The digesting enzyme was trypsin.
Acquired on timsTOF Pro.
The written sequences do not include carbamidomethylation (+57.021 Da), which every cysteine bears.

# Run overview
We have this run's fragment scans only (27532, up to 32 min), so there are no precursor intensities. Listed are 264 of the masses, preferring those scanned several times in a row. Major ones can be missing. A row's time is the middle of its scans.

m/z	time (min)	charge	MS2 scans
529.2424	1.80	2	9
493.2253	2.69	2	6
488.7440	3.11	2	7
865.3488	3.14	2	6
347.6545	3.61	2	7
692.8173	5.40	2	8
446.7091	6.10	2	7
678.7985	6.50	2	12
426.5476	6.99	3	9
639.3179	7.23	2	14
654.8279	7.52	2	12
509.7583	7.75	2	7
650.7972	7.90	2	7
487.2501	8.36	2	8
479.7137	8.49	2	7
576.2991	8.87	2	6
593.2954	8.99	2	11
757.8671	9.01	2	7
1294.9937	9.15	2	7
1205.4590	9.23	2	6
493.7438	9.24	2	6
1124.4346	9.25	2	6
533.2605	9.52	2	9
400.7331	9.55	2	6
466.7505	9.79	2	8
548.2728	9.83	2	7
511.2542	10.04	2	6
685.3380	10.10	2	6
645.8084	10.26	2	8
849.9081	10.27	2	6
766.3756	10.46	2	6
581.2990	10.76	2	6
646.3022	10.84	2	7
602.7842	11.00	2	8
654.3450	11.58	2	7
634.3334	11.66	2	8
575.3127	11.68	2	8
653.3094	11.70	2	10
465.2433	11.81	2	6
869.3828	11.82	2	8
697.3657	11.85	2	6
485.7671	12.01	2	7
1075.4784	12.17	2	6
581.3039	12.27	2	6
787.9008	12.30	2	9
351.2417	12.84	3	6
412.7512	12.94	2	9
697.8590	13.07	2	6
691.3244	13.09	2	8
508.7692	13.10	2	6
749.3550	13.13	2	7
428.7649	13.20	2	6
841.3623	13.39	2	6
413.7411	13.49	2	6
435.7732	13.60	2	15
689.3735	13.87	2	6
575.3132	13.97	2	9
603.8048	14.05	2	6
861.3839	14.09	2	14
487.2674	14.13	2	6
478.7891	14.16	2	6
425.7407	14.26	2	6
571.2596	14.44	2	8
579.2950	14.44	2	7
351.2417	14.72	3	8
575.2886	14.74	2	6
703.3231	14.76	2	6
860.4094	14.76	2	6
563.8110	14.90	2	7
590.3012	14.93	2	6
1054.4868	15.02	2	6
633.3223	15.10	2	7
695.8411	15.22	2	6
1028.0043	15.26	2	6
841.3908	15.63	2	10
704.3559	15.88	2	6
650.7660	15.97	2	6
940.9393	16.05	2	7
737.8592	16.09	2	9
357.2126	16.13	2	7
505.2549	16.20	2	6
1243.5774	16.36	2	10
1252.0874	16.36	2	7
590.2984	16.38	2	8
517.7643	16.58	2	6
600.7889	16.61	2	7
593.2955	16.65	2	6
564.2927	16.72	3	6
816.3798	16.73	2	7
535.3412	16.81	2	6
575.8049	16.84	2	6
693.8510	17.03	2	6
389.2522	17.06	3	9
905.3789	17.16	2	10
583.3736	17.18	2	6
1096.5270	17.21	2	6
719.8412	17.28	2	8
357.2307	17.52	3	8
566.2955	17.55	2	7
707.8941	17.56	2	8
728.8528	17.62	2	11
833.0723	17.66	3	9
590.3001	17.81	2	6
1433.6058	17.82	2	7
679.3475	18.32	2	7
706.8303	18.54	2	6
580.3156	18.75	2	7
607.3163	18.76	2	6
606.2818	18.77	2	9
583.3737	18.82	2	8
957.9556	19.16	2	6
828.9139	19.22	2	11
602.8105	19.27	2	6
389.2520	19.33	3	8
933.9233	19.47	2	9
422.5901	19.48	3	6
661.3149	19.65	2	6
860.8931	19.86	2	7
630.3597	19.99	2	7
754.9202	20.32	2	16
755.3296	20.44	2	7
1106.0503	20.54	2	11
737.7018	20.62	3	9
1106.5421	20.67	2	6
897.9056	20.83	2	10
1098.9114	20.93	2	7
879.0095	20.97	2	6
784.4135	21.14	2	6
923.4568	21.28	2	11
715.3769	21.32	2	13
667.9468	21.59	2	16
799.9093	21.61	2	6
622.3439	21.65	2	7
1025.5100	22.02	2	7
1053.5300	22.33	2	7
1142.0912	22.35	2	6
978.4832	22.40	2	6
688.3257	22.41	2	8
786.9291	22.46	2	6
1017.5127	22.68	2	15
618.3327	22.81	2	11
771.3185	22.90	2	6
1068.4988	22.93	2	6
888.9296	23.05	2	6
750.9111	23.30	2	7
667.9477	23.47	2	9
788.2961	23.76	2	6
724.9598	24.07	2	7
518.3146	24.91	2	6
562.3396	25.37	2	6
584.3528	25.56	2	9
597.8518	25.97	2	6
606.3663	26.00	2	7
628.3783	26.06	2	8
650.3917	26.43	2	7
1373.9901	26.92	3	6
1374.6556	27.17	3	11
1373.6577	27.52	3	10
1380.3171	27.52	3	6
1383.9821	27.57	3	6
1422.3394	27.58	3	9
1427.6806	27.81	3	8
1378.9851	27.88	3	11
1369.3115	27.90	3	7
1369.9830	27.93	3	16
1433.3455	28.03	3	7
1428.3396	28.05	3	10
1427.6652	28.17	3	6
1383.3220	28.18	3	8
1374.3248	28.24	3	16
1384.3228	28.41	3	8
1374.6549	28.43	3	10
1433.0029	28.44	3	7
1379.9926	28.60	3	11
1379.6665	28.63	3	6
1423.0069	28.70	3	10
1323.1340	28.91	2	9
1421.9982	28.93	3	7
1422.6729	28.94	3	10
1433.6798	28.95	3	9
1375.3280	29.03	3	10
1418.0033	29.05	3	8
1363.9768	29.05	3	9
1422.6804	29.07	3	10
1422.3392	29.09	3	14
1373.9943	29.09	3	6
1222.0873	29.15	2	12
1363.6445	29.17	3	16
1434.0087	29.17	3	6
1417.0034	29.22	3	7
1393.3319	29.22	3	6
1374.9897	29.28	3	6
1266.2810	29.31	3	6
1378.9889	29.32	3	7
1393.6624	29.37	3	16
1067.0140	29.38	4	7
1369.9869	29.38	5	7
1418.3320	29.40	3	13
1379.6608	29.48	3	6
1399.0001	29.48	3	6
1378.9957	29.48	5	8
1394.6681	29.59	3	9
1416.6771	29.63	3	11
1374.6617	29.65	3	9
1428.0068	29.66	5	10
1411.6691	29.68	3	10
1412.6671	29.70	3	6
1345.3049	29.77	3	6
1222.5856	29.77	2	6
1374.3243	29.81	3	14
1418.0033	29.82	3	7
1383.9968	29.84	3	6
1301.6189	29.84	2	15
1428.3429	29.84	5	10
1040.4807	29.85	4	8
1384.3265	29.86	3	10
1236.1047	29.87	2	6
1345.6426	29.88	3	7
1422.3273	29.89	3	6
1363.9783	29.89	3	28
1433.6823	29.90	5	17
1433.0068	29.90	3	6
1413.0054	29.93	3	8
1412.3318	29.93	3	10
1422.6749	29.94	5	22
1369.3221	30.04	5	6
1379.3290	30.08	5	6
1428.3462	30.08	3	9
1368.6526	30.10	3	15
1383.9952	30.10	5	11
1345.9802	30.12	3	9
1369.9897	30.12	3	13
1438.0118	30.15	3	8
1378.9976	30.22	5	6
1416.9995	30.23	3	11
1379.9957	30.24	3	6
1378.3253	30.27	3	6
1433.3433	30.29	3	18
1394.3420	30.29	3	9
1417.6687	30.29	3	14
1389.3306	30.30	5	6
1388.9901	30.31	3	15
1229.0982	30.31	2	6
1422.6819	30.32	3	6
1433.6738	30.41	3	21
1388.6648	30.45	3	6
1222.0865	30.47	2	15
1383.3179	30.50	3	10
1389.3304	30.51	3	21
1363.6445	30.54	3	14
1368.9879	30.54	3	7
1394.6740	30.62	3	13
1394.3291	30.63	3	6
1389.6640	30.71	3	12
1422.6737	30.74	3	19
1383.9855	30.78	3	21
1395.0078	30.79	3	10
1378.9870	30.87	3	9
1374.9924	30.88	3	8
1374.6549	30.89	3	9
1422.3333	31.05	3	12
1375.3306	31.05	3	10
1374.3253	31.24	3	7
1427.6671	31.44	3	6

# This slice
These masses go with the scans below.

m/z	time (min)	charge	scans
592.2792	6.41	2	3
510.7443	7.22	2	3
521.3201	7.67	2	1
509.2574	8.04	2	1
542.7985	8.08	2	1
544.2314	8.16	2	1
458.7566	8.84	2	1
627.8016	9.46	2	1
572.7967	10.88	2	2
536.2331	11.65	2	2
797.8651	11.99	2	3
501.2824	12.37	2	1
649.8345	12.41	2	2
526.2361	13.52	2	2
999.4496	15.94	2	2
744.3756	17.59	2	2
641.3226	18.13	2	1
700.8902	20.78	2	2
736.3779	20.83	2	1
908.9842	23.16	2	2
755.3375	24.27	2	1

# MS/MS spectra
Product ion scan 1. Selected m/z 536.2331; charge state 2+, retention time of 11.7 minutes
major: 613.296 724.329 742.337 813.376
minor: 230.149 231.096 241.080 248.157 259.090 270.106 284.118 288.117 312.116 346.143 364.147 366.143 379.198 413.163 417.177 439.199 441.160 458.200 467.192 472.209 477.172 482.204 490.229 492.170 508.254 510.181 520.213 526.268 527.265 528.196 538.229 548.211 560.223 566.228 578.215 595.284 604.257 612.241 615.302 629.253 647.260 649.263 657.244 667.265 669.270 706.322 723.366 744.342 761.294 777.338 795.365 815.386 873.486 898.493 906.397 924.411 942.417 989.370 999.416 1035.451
Explained peaks: 248.157: y2 +TK, 379.198: y3 +M, 526.268: y4 +F, 613.296: y5 +S, 742.337: y6 +E, 813.376: y7 +A, 942.417: y8 +E, 259.090: b2 +EE, 230.149: y2-H2O, 508.254: y4-H2O, 595.284: y5-H2O, 724.329: y6-H2O, 795.365: y7-H2O, 924.411: y8-H2O, 241.080: b2-H2O, 312.116: b3-H2O, 441.160: b4-H2O, 231.096: a2, 270.106: AES-H2O internal, 288.117: AES internal, 364.147: ESF internal, 366.143: SFM internal, 467.192: SFMT internal
Peptide candidates: {"EEAESFMTK": "99%"}

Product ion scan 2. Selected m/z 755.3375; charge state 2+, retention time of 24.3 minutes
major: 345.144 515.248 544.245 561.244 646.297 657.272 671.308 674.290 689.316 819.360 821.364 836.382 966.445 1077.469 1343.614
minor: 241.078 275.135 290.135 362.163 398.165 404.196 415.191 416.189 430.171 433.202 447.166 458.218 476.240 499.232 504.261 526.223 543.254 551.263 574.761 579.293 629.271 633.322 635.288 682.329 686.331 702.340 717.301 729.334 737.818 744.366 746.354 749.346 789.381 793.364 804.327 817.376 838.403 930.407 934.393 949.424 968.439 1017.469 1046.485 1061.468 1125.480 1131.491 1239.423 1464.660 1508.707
Explained peaks: 275.135: y2 +QQ, 362.163: y3 +S, 433.202: y4 +A, 689.316: y6 +QQ, 836.382: y7 +F, 447.166: b3 +MWE, 674.290: b5 +NL, 821.364: b6 +F, 949.424: b7 +Q, 1077.469: b8 +Q, 345.144: y3-NH3, 415.191: y4-H2O, 543.254: y5-H2O, 671.308: y6-H2O, 819.360: y7-NH3, 1046.485: y9-NH3, 657.272: b5-NH3, 804.327: b6-NH3, 1131.491: b9-NH3, 290.135: a2, 646.297: a5, 793.364: a6, 430.171: WEN internal
Peptide candidates: {"MWENLFQQASQQ": "99%"}

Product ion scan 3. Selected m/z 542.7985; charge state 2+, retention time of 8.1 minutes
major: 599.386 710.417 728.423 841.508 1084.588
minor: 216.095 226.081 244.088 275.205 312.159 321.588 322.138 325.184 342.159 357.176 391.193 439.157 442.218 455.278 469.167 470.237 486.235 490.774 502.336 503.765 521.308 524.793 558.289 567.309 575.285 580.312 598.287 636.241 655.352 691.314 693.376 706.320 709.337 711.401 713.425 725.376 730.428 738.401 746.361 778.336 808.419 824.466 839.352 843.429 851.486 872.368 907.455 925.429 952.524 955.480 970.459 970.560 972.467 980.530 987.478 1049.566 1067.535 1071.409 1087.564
Explained peaks: 275.205: y2 +KK, 502.336: y4 +NI, 599.386: y5 +P, 728.423: y6 +E, 841.508: y7 +I, 970.560: y8 +E, 244.088: b2 +NE, 357.176: b3 +I, 710.417: y6-H2O, 711.401: y6-NH3, 226.081: b2-H2O, 216.095: a2, 1084.588: p, 325.184: PNI internal
Peptide candidates: {"NEIEPNIKK": "99%"}

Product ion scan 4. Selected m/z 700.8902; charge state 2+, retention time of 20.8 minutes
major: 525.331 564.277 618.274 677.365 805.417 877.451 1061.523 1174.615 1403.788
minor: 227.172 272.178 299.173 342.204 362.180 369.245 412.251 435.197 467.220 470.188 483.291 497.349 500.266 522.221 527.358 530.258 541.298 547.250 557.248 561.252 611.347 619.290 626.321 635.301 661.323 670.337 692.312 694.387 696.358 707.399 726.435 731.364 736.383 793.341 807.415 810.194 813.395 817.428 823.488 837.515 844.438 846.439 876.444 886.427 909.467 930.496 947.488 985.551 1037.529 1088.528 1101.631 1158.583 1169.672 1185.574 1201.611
Explained peaks: 467.220: y3 +EYR, 564.277: y4 +P, 677.365: y5 +I, 805.417: y6 +Q, 876.444: y7 +A, 947.488: y8 +A, 1061.523: y9 +N, 1174.615: y10 +L, 227.172: b2 +LI, 525.331: b5 +LNA, 837.515: b8 +AQI, 547.250: y4-NH3, 707.399: b7-NH3, 412.251: ILNA internal
Peptide candidates: {"LILNAAQIPEYR": "99%"}

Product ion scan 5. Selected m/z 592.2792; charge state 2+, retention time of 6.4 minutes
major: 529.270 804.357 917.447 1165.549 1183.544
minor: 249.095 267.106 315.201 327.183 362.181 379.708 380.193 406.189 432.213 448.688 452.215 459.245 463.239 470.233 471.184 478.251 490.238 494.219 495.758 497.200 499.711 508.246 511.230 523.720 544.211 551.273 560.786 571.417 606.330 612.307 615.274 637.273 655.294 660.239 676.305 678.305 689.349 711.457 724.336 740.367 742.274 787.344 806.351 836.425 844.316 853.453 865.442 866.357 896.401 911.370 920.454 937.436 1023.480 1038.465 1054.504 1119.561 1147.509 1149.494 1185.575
Explained peaks: 432.213: y3 +EQR, 529.270: y4 +P, 676.305: y5 +M(+15.99), 804.357: y6 +Q, 917.447: y7 +L, 1054.504: y8 +H, 267.106: b2 +EH, 380.193: b3 +L, 508.246: b4 +Q, 655.294: b5 +M(+15.99), 612.307: y5-CH4SO, 740.367: y6-CH4SO, 787.344: y6-NH3, 853.453: y7-CH4SO, 249.095: b2-H2O, 362.181: b3-H2O, 490.238: b4-H2O, 637.273: b5-H2O, 1183.544: p
Peptide candidates: {"EHLQM(+15.99)PEQR": "99%"}

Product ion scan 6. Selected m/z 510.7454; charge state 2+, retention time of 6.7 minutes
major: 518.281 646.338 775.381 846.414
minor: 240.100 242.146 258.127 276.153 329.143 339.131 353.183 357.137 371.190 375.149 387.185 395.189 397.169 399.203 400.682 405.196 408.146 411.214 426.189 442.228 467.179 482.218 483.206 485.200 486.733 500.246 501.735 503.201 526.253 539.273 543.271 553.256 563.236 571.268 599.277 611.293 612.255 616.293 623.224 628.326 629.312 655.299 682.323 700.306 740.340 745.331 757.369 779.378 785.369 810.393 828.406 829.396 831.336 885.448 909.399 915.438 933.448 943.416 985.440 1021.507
Explained peaks: 276.153: y2 +EK, 405.196: y3 +E, 518.281: y4 +L, 646.338: y5 +Q, 775.381: y6 +E, 846.414: y7 +A, 933.448: y8 +S, 375.149: b4, 503.201: b5 +Q, 616.293: b6 +L, 745.331: b7 +E, 387.185: y3-H2O, 628.326: y5-H2O, 629.312: y5-NH3, 757.369: y6-H2O, 828.406: y7-H2O, 829.396: y7-NH3, 915.438: y8-H2O, 357.137: b4-H2O, 485.200: b5-H2O, 501.735: p-H2O++, 329.143: AEQ internal, 353.183: EQL-H2O internal, 371.190: EQL internal, 442.228: AEQL internal
Peptide candidates: {"SSAEQLEEK": "99%"}

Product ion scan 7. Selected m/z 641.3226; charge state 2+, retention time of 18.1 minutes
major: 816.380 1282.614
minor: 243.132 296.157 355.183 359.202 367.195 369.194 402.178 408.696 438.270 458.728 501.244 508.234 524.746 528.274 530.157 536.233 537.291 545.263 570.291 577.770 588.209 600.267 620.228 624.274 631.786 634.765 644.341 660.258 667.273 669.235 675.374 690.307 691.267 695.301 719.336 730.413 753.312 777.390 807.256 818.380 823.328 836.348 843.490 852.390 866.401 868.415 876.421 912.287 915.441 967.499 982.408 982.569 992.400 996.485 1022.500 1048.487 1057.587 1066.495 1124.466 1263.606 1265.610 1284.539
Explained peaks: 359.202: y3 +PSR, 545.263: y5 +AD, 719.336: y7 +SS, 816.380: y8 +P, 408.696: y8++, 915.441: y9 +V, 296.157: b3 +(-17.03)-QLA, 367.195: b4 +A
Peptide candidates: {"(-17.03)-QLAAVPSSADPSR": "99%"}

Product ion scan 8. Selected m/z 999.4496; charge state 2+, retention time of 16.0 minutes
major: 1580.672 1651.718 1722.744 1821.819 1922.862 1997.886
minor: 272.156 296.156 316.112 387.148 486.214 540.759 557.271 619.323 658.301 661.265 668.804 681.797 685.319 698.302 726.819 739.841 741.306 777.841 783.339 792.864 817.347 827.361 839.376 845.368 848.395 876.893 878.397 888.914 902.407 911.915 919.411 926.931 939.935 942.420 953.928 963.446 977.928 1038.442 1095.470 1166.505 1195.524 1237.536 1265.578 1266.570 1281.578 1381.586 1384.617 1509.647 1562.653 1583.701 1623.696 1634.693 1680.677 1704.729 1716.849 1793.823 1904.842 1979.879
Explained peaks: 1384.617: y14, 1583.701: y16 +AQ, 486.214: b5, 1038.442: b10, 1166.505: b11 +Q, 1265.578: b12 +V, 1509.647: b14 +DE, 1580.672: b15 +A, 1651.718: b16 +A, 1722.744: b17 +A, 1821.819: b18 +V, 1922.862: b19 +T, 1266.570: y13-NH3, 1793.823: y18-H2O, 698.302: b7-NH3, 681.797: b13-H2O++, 1562.653: b15-H2O, 1634.693: b16-NH3, 817.347: b16-H2O++, 1704.729: b17-H2O, 902.407: b18-H2O++, 1904.842: b19-H2O, 1997.886: p, 316.112: DEA internal, 387.148: DEAA internal
Peptide candidates: {"ADDIAQTHADQVDEAAAVTG": "99%"}

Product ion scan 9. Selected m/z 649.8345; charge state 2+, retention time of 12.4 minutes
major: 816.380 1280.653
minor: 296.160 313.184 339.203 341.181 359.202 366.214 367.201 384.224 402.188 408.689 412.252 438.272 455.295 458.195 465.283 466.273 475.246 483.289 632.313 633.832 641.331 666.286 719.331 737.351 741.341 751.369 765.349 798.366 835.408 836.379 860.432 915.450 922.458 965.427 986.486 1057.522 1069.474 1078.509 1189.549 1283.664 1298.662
Relative to scan 7, this peptide measures about 17.02 Da heavier. Shared peaks include that scan's y3, y7, y8, y8++ and y9. Shifted by that mass: scan 7's b3 to 313.184, b4 to 384.224.
Explained peaks: 359.202: y3 +PSR, 719.331: y7, 816.380: y8 +P, 408.689: y8++, 915.450: y9 +V, 986.486: y10 +A, 1057.522: y11 +A, 313.184: b3 +QLA, 384.224: b4 +A, 483.289: b5 +V, 798.366: y8-H2O, 296.160: b3-NH3, 366.214: b4-H2O, 367.201: b4-NH3, 465.283: b5-H2O, 922.458: b10-H2O, 455.295: a5, 641.331: p-NH3++, 1298.662: p, 339.203: AAVP internal
Peptide candidates: {"QLAAVPSSADPSR": "99%"}

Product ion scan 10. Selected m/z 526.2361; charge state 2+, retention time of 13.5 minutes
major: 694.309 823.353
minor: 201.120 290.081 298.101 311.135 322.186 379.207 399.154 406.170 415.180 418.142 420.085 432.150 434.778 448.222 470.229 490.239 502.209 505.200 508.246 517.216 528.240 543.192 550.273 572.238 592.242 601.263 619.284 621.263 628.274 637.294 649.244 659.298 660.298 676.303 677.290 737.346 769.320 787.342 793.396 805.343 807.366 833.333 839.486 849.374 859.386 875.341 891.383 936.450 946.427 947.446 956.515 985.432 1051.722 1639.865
Explained peaks: 322.186: y2 +FR, 379.207: y3 +G, 508.246: y4 +E, 637.294: y5 +E, 694.309: y6 +G, 823.353: y7 +E, 936.450: y8 +L, 415.180: b4, 490.239: y4-H2O, 619.284: y5-H2O, 676.303: y6-H2O, 677.290: y6-NH3, 805.343: y7-H2O, 201.120: a2
Peptide candidates: {"DLEGEEGFR": "99%"}

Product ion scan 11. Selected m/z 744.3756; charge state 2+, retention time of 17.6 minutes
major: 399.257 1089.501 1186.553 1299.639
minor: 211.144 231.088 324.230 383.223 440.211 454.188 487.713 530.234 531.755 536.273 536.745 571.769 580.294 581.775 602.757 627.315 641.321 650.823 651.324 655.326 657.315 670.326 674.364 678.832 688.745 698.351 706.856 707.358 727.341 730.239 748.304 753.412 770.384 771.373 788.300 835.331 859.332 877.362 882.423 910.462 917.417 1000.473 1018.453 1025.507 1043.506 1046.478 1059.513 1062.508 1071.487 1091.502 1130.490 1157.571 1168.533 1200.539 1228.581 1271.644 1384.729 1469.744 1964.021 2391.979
Explained peaks: 399.257: y4, 770.384: b6, 917.417: b7 +M(+15.99), 1018.453: b8 +T, 1089.501: b9 +A, 1186.553: b10 +P, 1299.639: b11 +L, 706.856: b12++ +I, 678.832: y12-H2O++, 1025.507: b9-CH4SO, 1071.487: b9-H2O, 536.745: b9-NH3++, 1168.533: b10-H2O, 641.321: b11-H2O++, 698.351: b12-NH3++, 1271.644: a11, 211.144: PL internal, 324.230: PLI internal
Peptide candidates: {"LVEYHQM(+15.99)TAPLIG": "99%"}

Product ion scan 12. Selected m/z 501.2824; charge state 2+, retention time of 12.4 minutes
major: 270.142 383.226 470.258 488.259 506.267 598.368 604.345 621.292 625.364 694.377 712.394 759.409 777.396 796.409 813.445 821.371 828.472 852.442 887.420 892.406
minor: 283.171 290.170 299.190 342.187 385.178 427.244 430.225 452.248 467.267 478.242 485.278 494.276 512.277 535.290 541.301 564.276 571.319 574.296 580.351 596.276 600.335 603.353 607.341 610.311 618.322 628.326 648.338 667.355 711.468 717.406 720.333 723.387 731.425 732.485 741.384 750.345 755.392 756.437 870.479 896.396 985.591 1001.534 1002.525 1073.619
Explained peaks: 290.170: y3 +TGL, 512.277: b5, 625.364: b6 +L, 712.394: b7 +S, 813.445: b8 +T, 494.276: b5-H2O, 694.377: b7-H2O, 796.409: b8-NH3, 852.442: b9-H2O, 270.142: PAT internal, 383.226: PATL internal, 470.258: PATLS internal
Peptide candidates: {"NKPATLSTGL": "99%"}

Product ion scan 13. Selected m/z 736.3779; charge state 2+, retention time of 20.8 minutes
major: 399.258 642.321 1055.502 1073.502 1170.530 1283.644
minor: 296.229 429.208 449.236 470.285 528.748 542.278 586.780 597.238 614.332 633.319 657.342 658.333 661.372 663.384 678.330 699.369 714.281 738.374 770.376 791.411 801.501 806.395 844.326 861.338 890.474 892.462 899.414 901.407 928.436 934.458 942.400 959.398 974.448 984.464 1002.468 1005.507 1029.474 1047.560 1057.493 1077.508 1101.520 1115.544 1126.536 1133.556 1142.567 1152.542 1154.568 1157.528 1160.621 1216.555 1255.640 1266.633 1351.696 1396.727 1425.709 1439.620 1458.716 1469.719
Against scan 11, this peptide measures about 16.00 Da lighter. Recurring here: scan 11's b6 and y4. Moved by the same mass: scan 11's b7 to 901.407, b8 to 1002.468, b9 to 1073.502, b11 to 1283.644.
Explained peaks: 399.258: y4, 642.321: b5, 770.376: b6 +Q, 901.407: b7 +M, 1002.468: b8 +T, 1073.502: b9 +A, 1283.644: b11 +PL, 1396.727: b12 +I, 984.464: b8-H2O, 1055.502: b9-H2O, 528.748: b9-NH3++, 1152.542: b10-H2O, 1266.633: b11-NH3, 633.319: b11-H2O++, 1255.640: a11
Peptide candidates: {"LVEYHQMTAPLIG": "99%"}

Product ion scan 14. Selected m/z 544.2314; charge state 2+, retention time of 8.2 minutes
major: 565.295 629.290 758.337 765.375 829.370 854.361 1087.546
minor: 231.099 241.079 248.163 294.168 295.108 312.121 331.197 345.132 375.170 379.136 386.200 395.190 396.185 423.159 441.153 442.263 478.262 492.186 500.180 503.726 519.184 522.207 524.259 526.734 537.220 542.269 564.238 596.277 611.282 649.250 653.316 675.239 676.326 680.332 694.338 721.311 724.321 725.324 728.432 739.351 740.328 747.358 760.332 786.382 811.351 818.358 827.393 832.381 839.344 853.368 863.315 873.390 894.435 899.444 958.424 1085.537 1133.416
Compared with scan 1, the neutral mass is about 16.00 Da heavier. Recurring here: scan 1's y2. Shifted by that mass: that scan's y3 to 395.190, y4 to 542.269, y5 to 629.290, y6 to 758.337, y7 to 829.370.
Explained peaks: 248.163: y2 +TK, 395.190: y3 +M(+15.99), 542.269: y4 +F, 629.290: y5 +S, 758.337: y6 +E, 829.370: y7 +A, 958.424: y8 +E, 331.197: y3-CH4SO, 478.262: y4-CH4SO, 524.259: y4-H2O, 565.295: y5-CH4SO, 611.282: y5-H2O, 694.338: y6-CH4SO, 740.328: y6-H2O, 765.375: y7-CH4SO, 811.351: y7-H2O, 241.079: b2-H2O, 312.121: b3-H2O, 441.153: b4-H2O, 231.099: a2, 295.108: FM(+15.99) internal
Peptide candidates: {"EEAESFM(+15.99)TK": "99%"}

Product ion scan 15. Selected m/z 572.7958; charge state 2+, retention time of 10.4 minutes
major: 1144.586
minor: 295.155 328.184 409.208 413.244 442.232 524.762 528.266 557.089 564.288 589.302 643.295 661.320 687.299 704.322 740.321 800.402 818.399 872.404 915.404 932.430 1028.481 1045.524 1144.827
Explained peaks: 589.302: y4, 295.155: y4++, 704.322: y5 +D, 409.208: y6++ +I, 932.430: y7 +D, 1045.524: y8 +L, 328.184: b3 +VLD, 687.299: y5-NH3, 800.402: y6-NH3, 915.404: y7-NH3, 1028.481: y8-NH3, 564.288: p-NH3++, 1144.586: p
Peptide candidates: {"VLDIDEERR": "99%"}

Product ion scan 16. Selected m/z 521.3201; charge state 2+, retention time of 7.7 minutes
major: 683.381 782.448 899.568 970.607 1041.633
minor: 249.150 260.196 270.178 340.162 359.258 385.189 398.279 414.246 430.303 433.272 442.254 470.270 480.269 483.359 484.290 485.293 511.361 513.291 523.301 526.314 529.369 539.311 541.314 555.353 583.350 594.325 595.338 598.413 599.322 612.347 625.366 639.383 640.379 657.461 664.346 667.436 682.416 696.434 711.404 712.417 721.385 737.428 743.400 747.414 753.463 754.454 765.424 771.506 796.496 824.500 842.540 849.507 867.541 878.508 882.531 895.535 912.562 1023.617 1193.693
Explained peaks: 260.196: y2 +IK, 430.303: y4 +AV, 529.369: y5 +V, 657.461: y6 +K, 771.506: y7 +N, 842.540: y8 +A, 899.568: y9 +G, 970.607: y10 +A, 385.189: b5, 612.347: b7 +KV, 683.381: b8 +A, 782.448: b9 +V, 895.535: b10 +I, 882.531: y9-NH3, 594.325: b7-H2O, 765.424: b9-NH3, 878.508: b10-NH3, 754.454: a9, 867.541: a10, 1041.633: p, 270.178: VAV internal
Peptide candidates: {"AAGANKVAVIK": "99%"}

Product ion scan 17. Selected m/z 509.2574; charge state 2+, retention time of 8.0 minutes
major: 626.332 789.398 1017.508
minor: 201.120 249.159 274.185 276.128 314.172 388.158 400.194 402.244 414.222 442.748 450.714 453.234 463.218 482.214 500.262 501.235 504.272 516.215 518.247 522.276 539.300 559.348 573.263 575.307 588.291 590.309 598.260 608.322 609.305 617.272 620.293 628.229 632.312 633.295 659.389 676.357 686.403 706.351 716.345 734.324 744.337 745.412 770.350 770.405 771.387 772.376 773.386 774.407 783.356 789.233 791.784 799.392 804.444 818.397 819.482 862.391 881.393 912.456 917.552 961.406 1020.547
Explained peaks: 274.185: y2 +VR, 402.244: y3 +Q, 539.300: y4 +H, 626.332: y5 +S, 789.398: y6 +Y, 744.337: b6, 522.276: y4-NH3, 608.322: y5-H2O, 609.305: y5-NH3, 771.387: y6-H2O, 772.376: y6-NH3, 598.260: b5-H2O, 201.120: a2, 1017.508: p, 388.158: YSH internal, 516.215: YSHQ internal
Peptide candidates: {"DIYSHQVR": "99%"}

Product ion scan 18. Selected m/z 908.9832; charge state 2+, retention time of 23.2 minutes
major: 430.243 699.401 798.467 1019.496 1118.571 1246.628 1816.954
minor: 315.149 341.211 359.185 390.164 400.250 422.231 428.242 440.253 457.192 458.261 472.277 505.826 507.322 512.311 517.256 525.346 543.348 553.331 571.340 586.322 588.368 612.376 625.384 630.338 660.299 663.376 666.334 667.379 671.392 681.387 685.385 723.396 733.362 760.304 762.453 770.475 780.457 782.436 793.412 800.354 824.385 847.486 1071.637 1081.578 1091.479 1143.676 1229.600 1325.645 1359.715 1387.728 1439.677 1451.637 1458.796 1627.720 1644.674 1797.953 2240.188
Explained peaks: 517.256: y5, 630.338: y6 +L, 793.412: y7 +Y, 1019.496: y9 +PE, 1118.571: y10 +V, 1246.628: y11 +Q, 1359.715: y12 +I, 1458.796: y13 +V, 458.261: b5, 571.340: b6 +I, 699.401: b7 +Q, 798.467: b8 +V, 1387.728: b13, 1229.600: y11-NH3, 440.253: b5-H2O, 553.331: b6-H2O, 681.387: b7-H2O, 780.457: b8-H2O, 543.348: a6, 770.475: a8, 1816.954: p, 390.164: PEY internal
Peptide candidates: {"STGLVIQVPEYLSPGEK": "99%"}

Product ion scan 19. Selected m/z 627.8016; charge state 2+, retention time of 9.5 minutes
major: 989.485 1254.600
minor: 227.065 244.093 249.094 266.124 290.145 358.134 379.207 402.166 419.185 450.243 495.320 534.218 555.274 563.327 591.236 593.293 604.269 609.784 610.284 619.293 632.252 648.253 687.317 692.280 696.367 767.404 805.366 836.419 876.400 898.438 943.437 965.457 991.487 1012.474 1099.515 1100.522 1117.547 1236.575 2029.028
Explained peaks: 290.145: y2 +DR, 419.185: y3 +E, 534.218: y4 +D, 591.236: y5 +G, 692.280: y6 +T, 805.366: y7 +L, 876.400: y8 +A, 989.485: y9 +L, 1117.547: y10 +Q, 266.124: b2 +HQ, 379.207: b3 +L, 450.243: b4 +A, 563.327: b5 +L, 836.419: b8 +TGD, 965.457: b9 +E, 1100.522: y10-NH3, 249.094: b2-NH3, 619.293: p-NH3++, 1254.600: p
Peptide candidates: {"HQLALTGDEDR": "99%"}

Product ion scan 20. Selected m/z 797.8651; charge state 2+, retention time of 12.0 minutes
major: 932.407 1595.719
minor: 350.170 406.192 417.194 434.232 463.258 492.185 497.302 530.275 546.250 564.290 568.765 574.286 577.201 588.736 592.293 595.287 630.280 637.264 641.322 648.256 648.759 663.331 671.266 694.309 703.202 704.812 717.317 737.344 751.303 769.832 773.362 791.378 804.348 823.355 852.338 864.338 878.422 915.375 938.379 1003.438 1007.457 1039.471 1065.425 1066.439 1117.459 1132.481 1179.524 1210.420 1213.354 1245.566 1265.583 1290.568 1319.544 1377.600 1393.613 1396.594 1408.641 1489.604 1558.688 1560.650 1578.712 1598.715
Explained peaks: 630.280: y5, 717.317: y6 +S, 804.348: y7 +S, 932.407: y8 +Q, 1003.438: y9 +A, 1132.481: y10 +E, 1245.566: y11 +I, 1408.641: y12 +Y, 704.812: y12++, 350.170: b3 +SVY, 463.258: b4 +I, 592.293: b5 +E, 663.331: b6 +A, 791.378: b7 +Q, 878.422: b8 +S, 915.375: y8-NH3, 574.286: b5-H2O
Peptide candidates: {"SVYIEAQSSPDNER": "99%"}

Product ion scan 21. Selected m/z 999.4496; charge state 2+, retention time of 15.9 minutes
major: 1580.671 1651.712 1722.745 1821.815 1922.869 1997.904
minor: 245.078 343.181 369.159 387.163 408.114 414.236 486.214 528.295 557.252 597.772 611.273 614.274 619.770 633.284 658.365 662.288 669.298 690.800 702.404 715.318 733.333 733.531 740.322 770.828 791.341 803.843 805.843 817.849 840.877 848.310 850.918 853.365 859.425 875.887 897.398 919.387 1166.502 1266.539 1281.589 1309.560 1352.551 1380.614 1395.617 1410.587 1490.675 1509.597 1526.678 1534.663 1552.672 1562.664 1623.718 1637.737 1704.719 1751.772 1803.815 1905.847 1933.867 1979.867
Same precursor as scan 8 and at about the same time. Shared peaks include scan 8's b5, b11, b15, b16, b17, b18 and b19.
Explained peaks: 733.333: y8, 486.214: b5, 614.274: b6 +Q, 715.318: b7 +T, 1166.502: b11, 633.284: b12++ +V, 690.800: b13++ +D, 1580.671: b15 +EA, 1651.712: b16 +A, 1722.745: b17 +A, 1821.815: b18 +V, 1922.869: b19 +T, 1266.539: y13-NH3, 1562.664: b15-H2O, 817.849: b16-NH3++, 1704.719: b17-H2O, 853.365: b17-NH3++, 1803.815: b18-H2O, 1905.847: b19-NH3, 1552.672: a15, 1623.718: a16, 1997.904: p
Peptide candidates: {"ADDIAQTHADQVDEAAAVTG": "99%"}

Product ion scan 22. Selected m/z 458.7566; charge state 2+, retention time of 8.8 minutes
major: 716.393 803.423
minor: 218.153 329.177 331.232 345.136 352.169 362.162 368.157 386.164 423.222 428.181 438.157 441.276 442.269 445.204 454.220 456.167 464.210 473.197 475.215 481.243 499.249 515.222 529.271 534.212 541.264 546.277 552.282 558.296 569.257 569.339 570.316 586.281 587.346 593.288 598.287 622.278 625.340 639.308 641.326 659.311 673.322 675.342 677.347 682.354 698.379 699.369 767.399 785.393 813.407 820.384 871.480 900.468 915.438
Explained peaks: 218.153: y2 +AK, 331.232: y3 +L, 587.346: y5 +QQ, 716.393: y6 +E, 803.423: y7 +S, 586.281: b5, 699.369: b6 +L, 442.269: y4-NH3, 570.316: y5-NH3, 698.379: y6-H2O, 569.257: b5-NH3, 368.157: EQQ-H2O internal, 386.164: EQQ internal, 473.197: SEQQ internal, 499.249: EQQL internal
Peptide candidates: {"LSEQQLAK": "99%"}

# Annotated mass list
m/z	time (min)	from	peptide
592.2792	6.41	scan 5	EHLQM(+15.99)PEQR
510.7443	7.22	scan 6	SSAEQLEEK
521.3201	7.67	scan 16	AAGANKVAVIK
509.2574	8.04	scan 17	DIYSHQVR
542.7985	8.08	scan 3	NEIEPNIKK
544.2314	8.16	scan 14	EEAESFM(+15.99)TK
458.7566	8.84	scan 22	LSEQQLAK
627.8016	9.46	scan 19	HQLALTGDEDR
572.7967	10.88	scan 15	VLDIDEERR
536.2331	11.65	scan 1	EEAESFMTK
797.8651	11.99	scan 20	SVYIEAQSSPDNER
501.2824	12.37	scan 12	NKPATLSTGL
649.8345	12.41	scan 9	QLAAVPSSADPSR
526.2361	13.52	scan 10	DLEGEEGFR
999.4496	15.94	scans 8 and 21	ADDIAQTHADQVDEAAAVTG
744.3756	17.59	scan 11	LVEYHQM(+15.99)TAPLIG
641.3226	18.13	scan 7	(-17.03)-QLAAVPSSADPSR
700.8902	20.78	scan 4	LILNAAQIPEYR
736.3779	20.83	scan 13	LVEYHQMTAPLIG
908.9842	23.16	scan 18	STGLVIQVPEYLSPGEK
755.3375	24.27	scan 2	MWENLFQQASQQ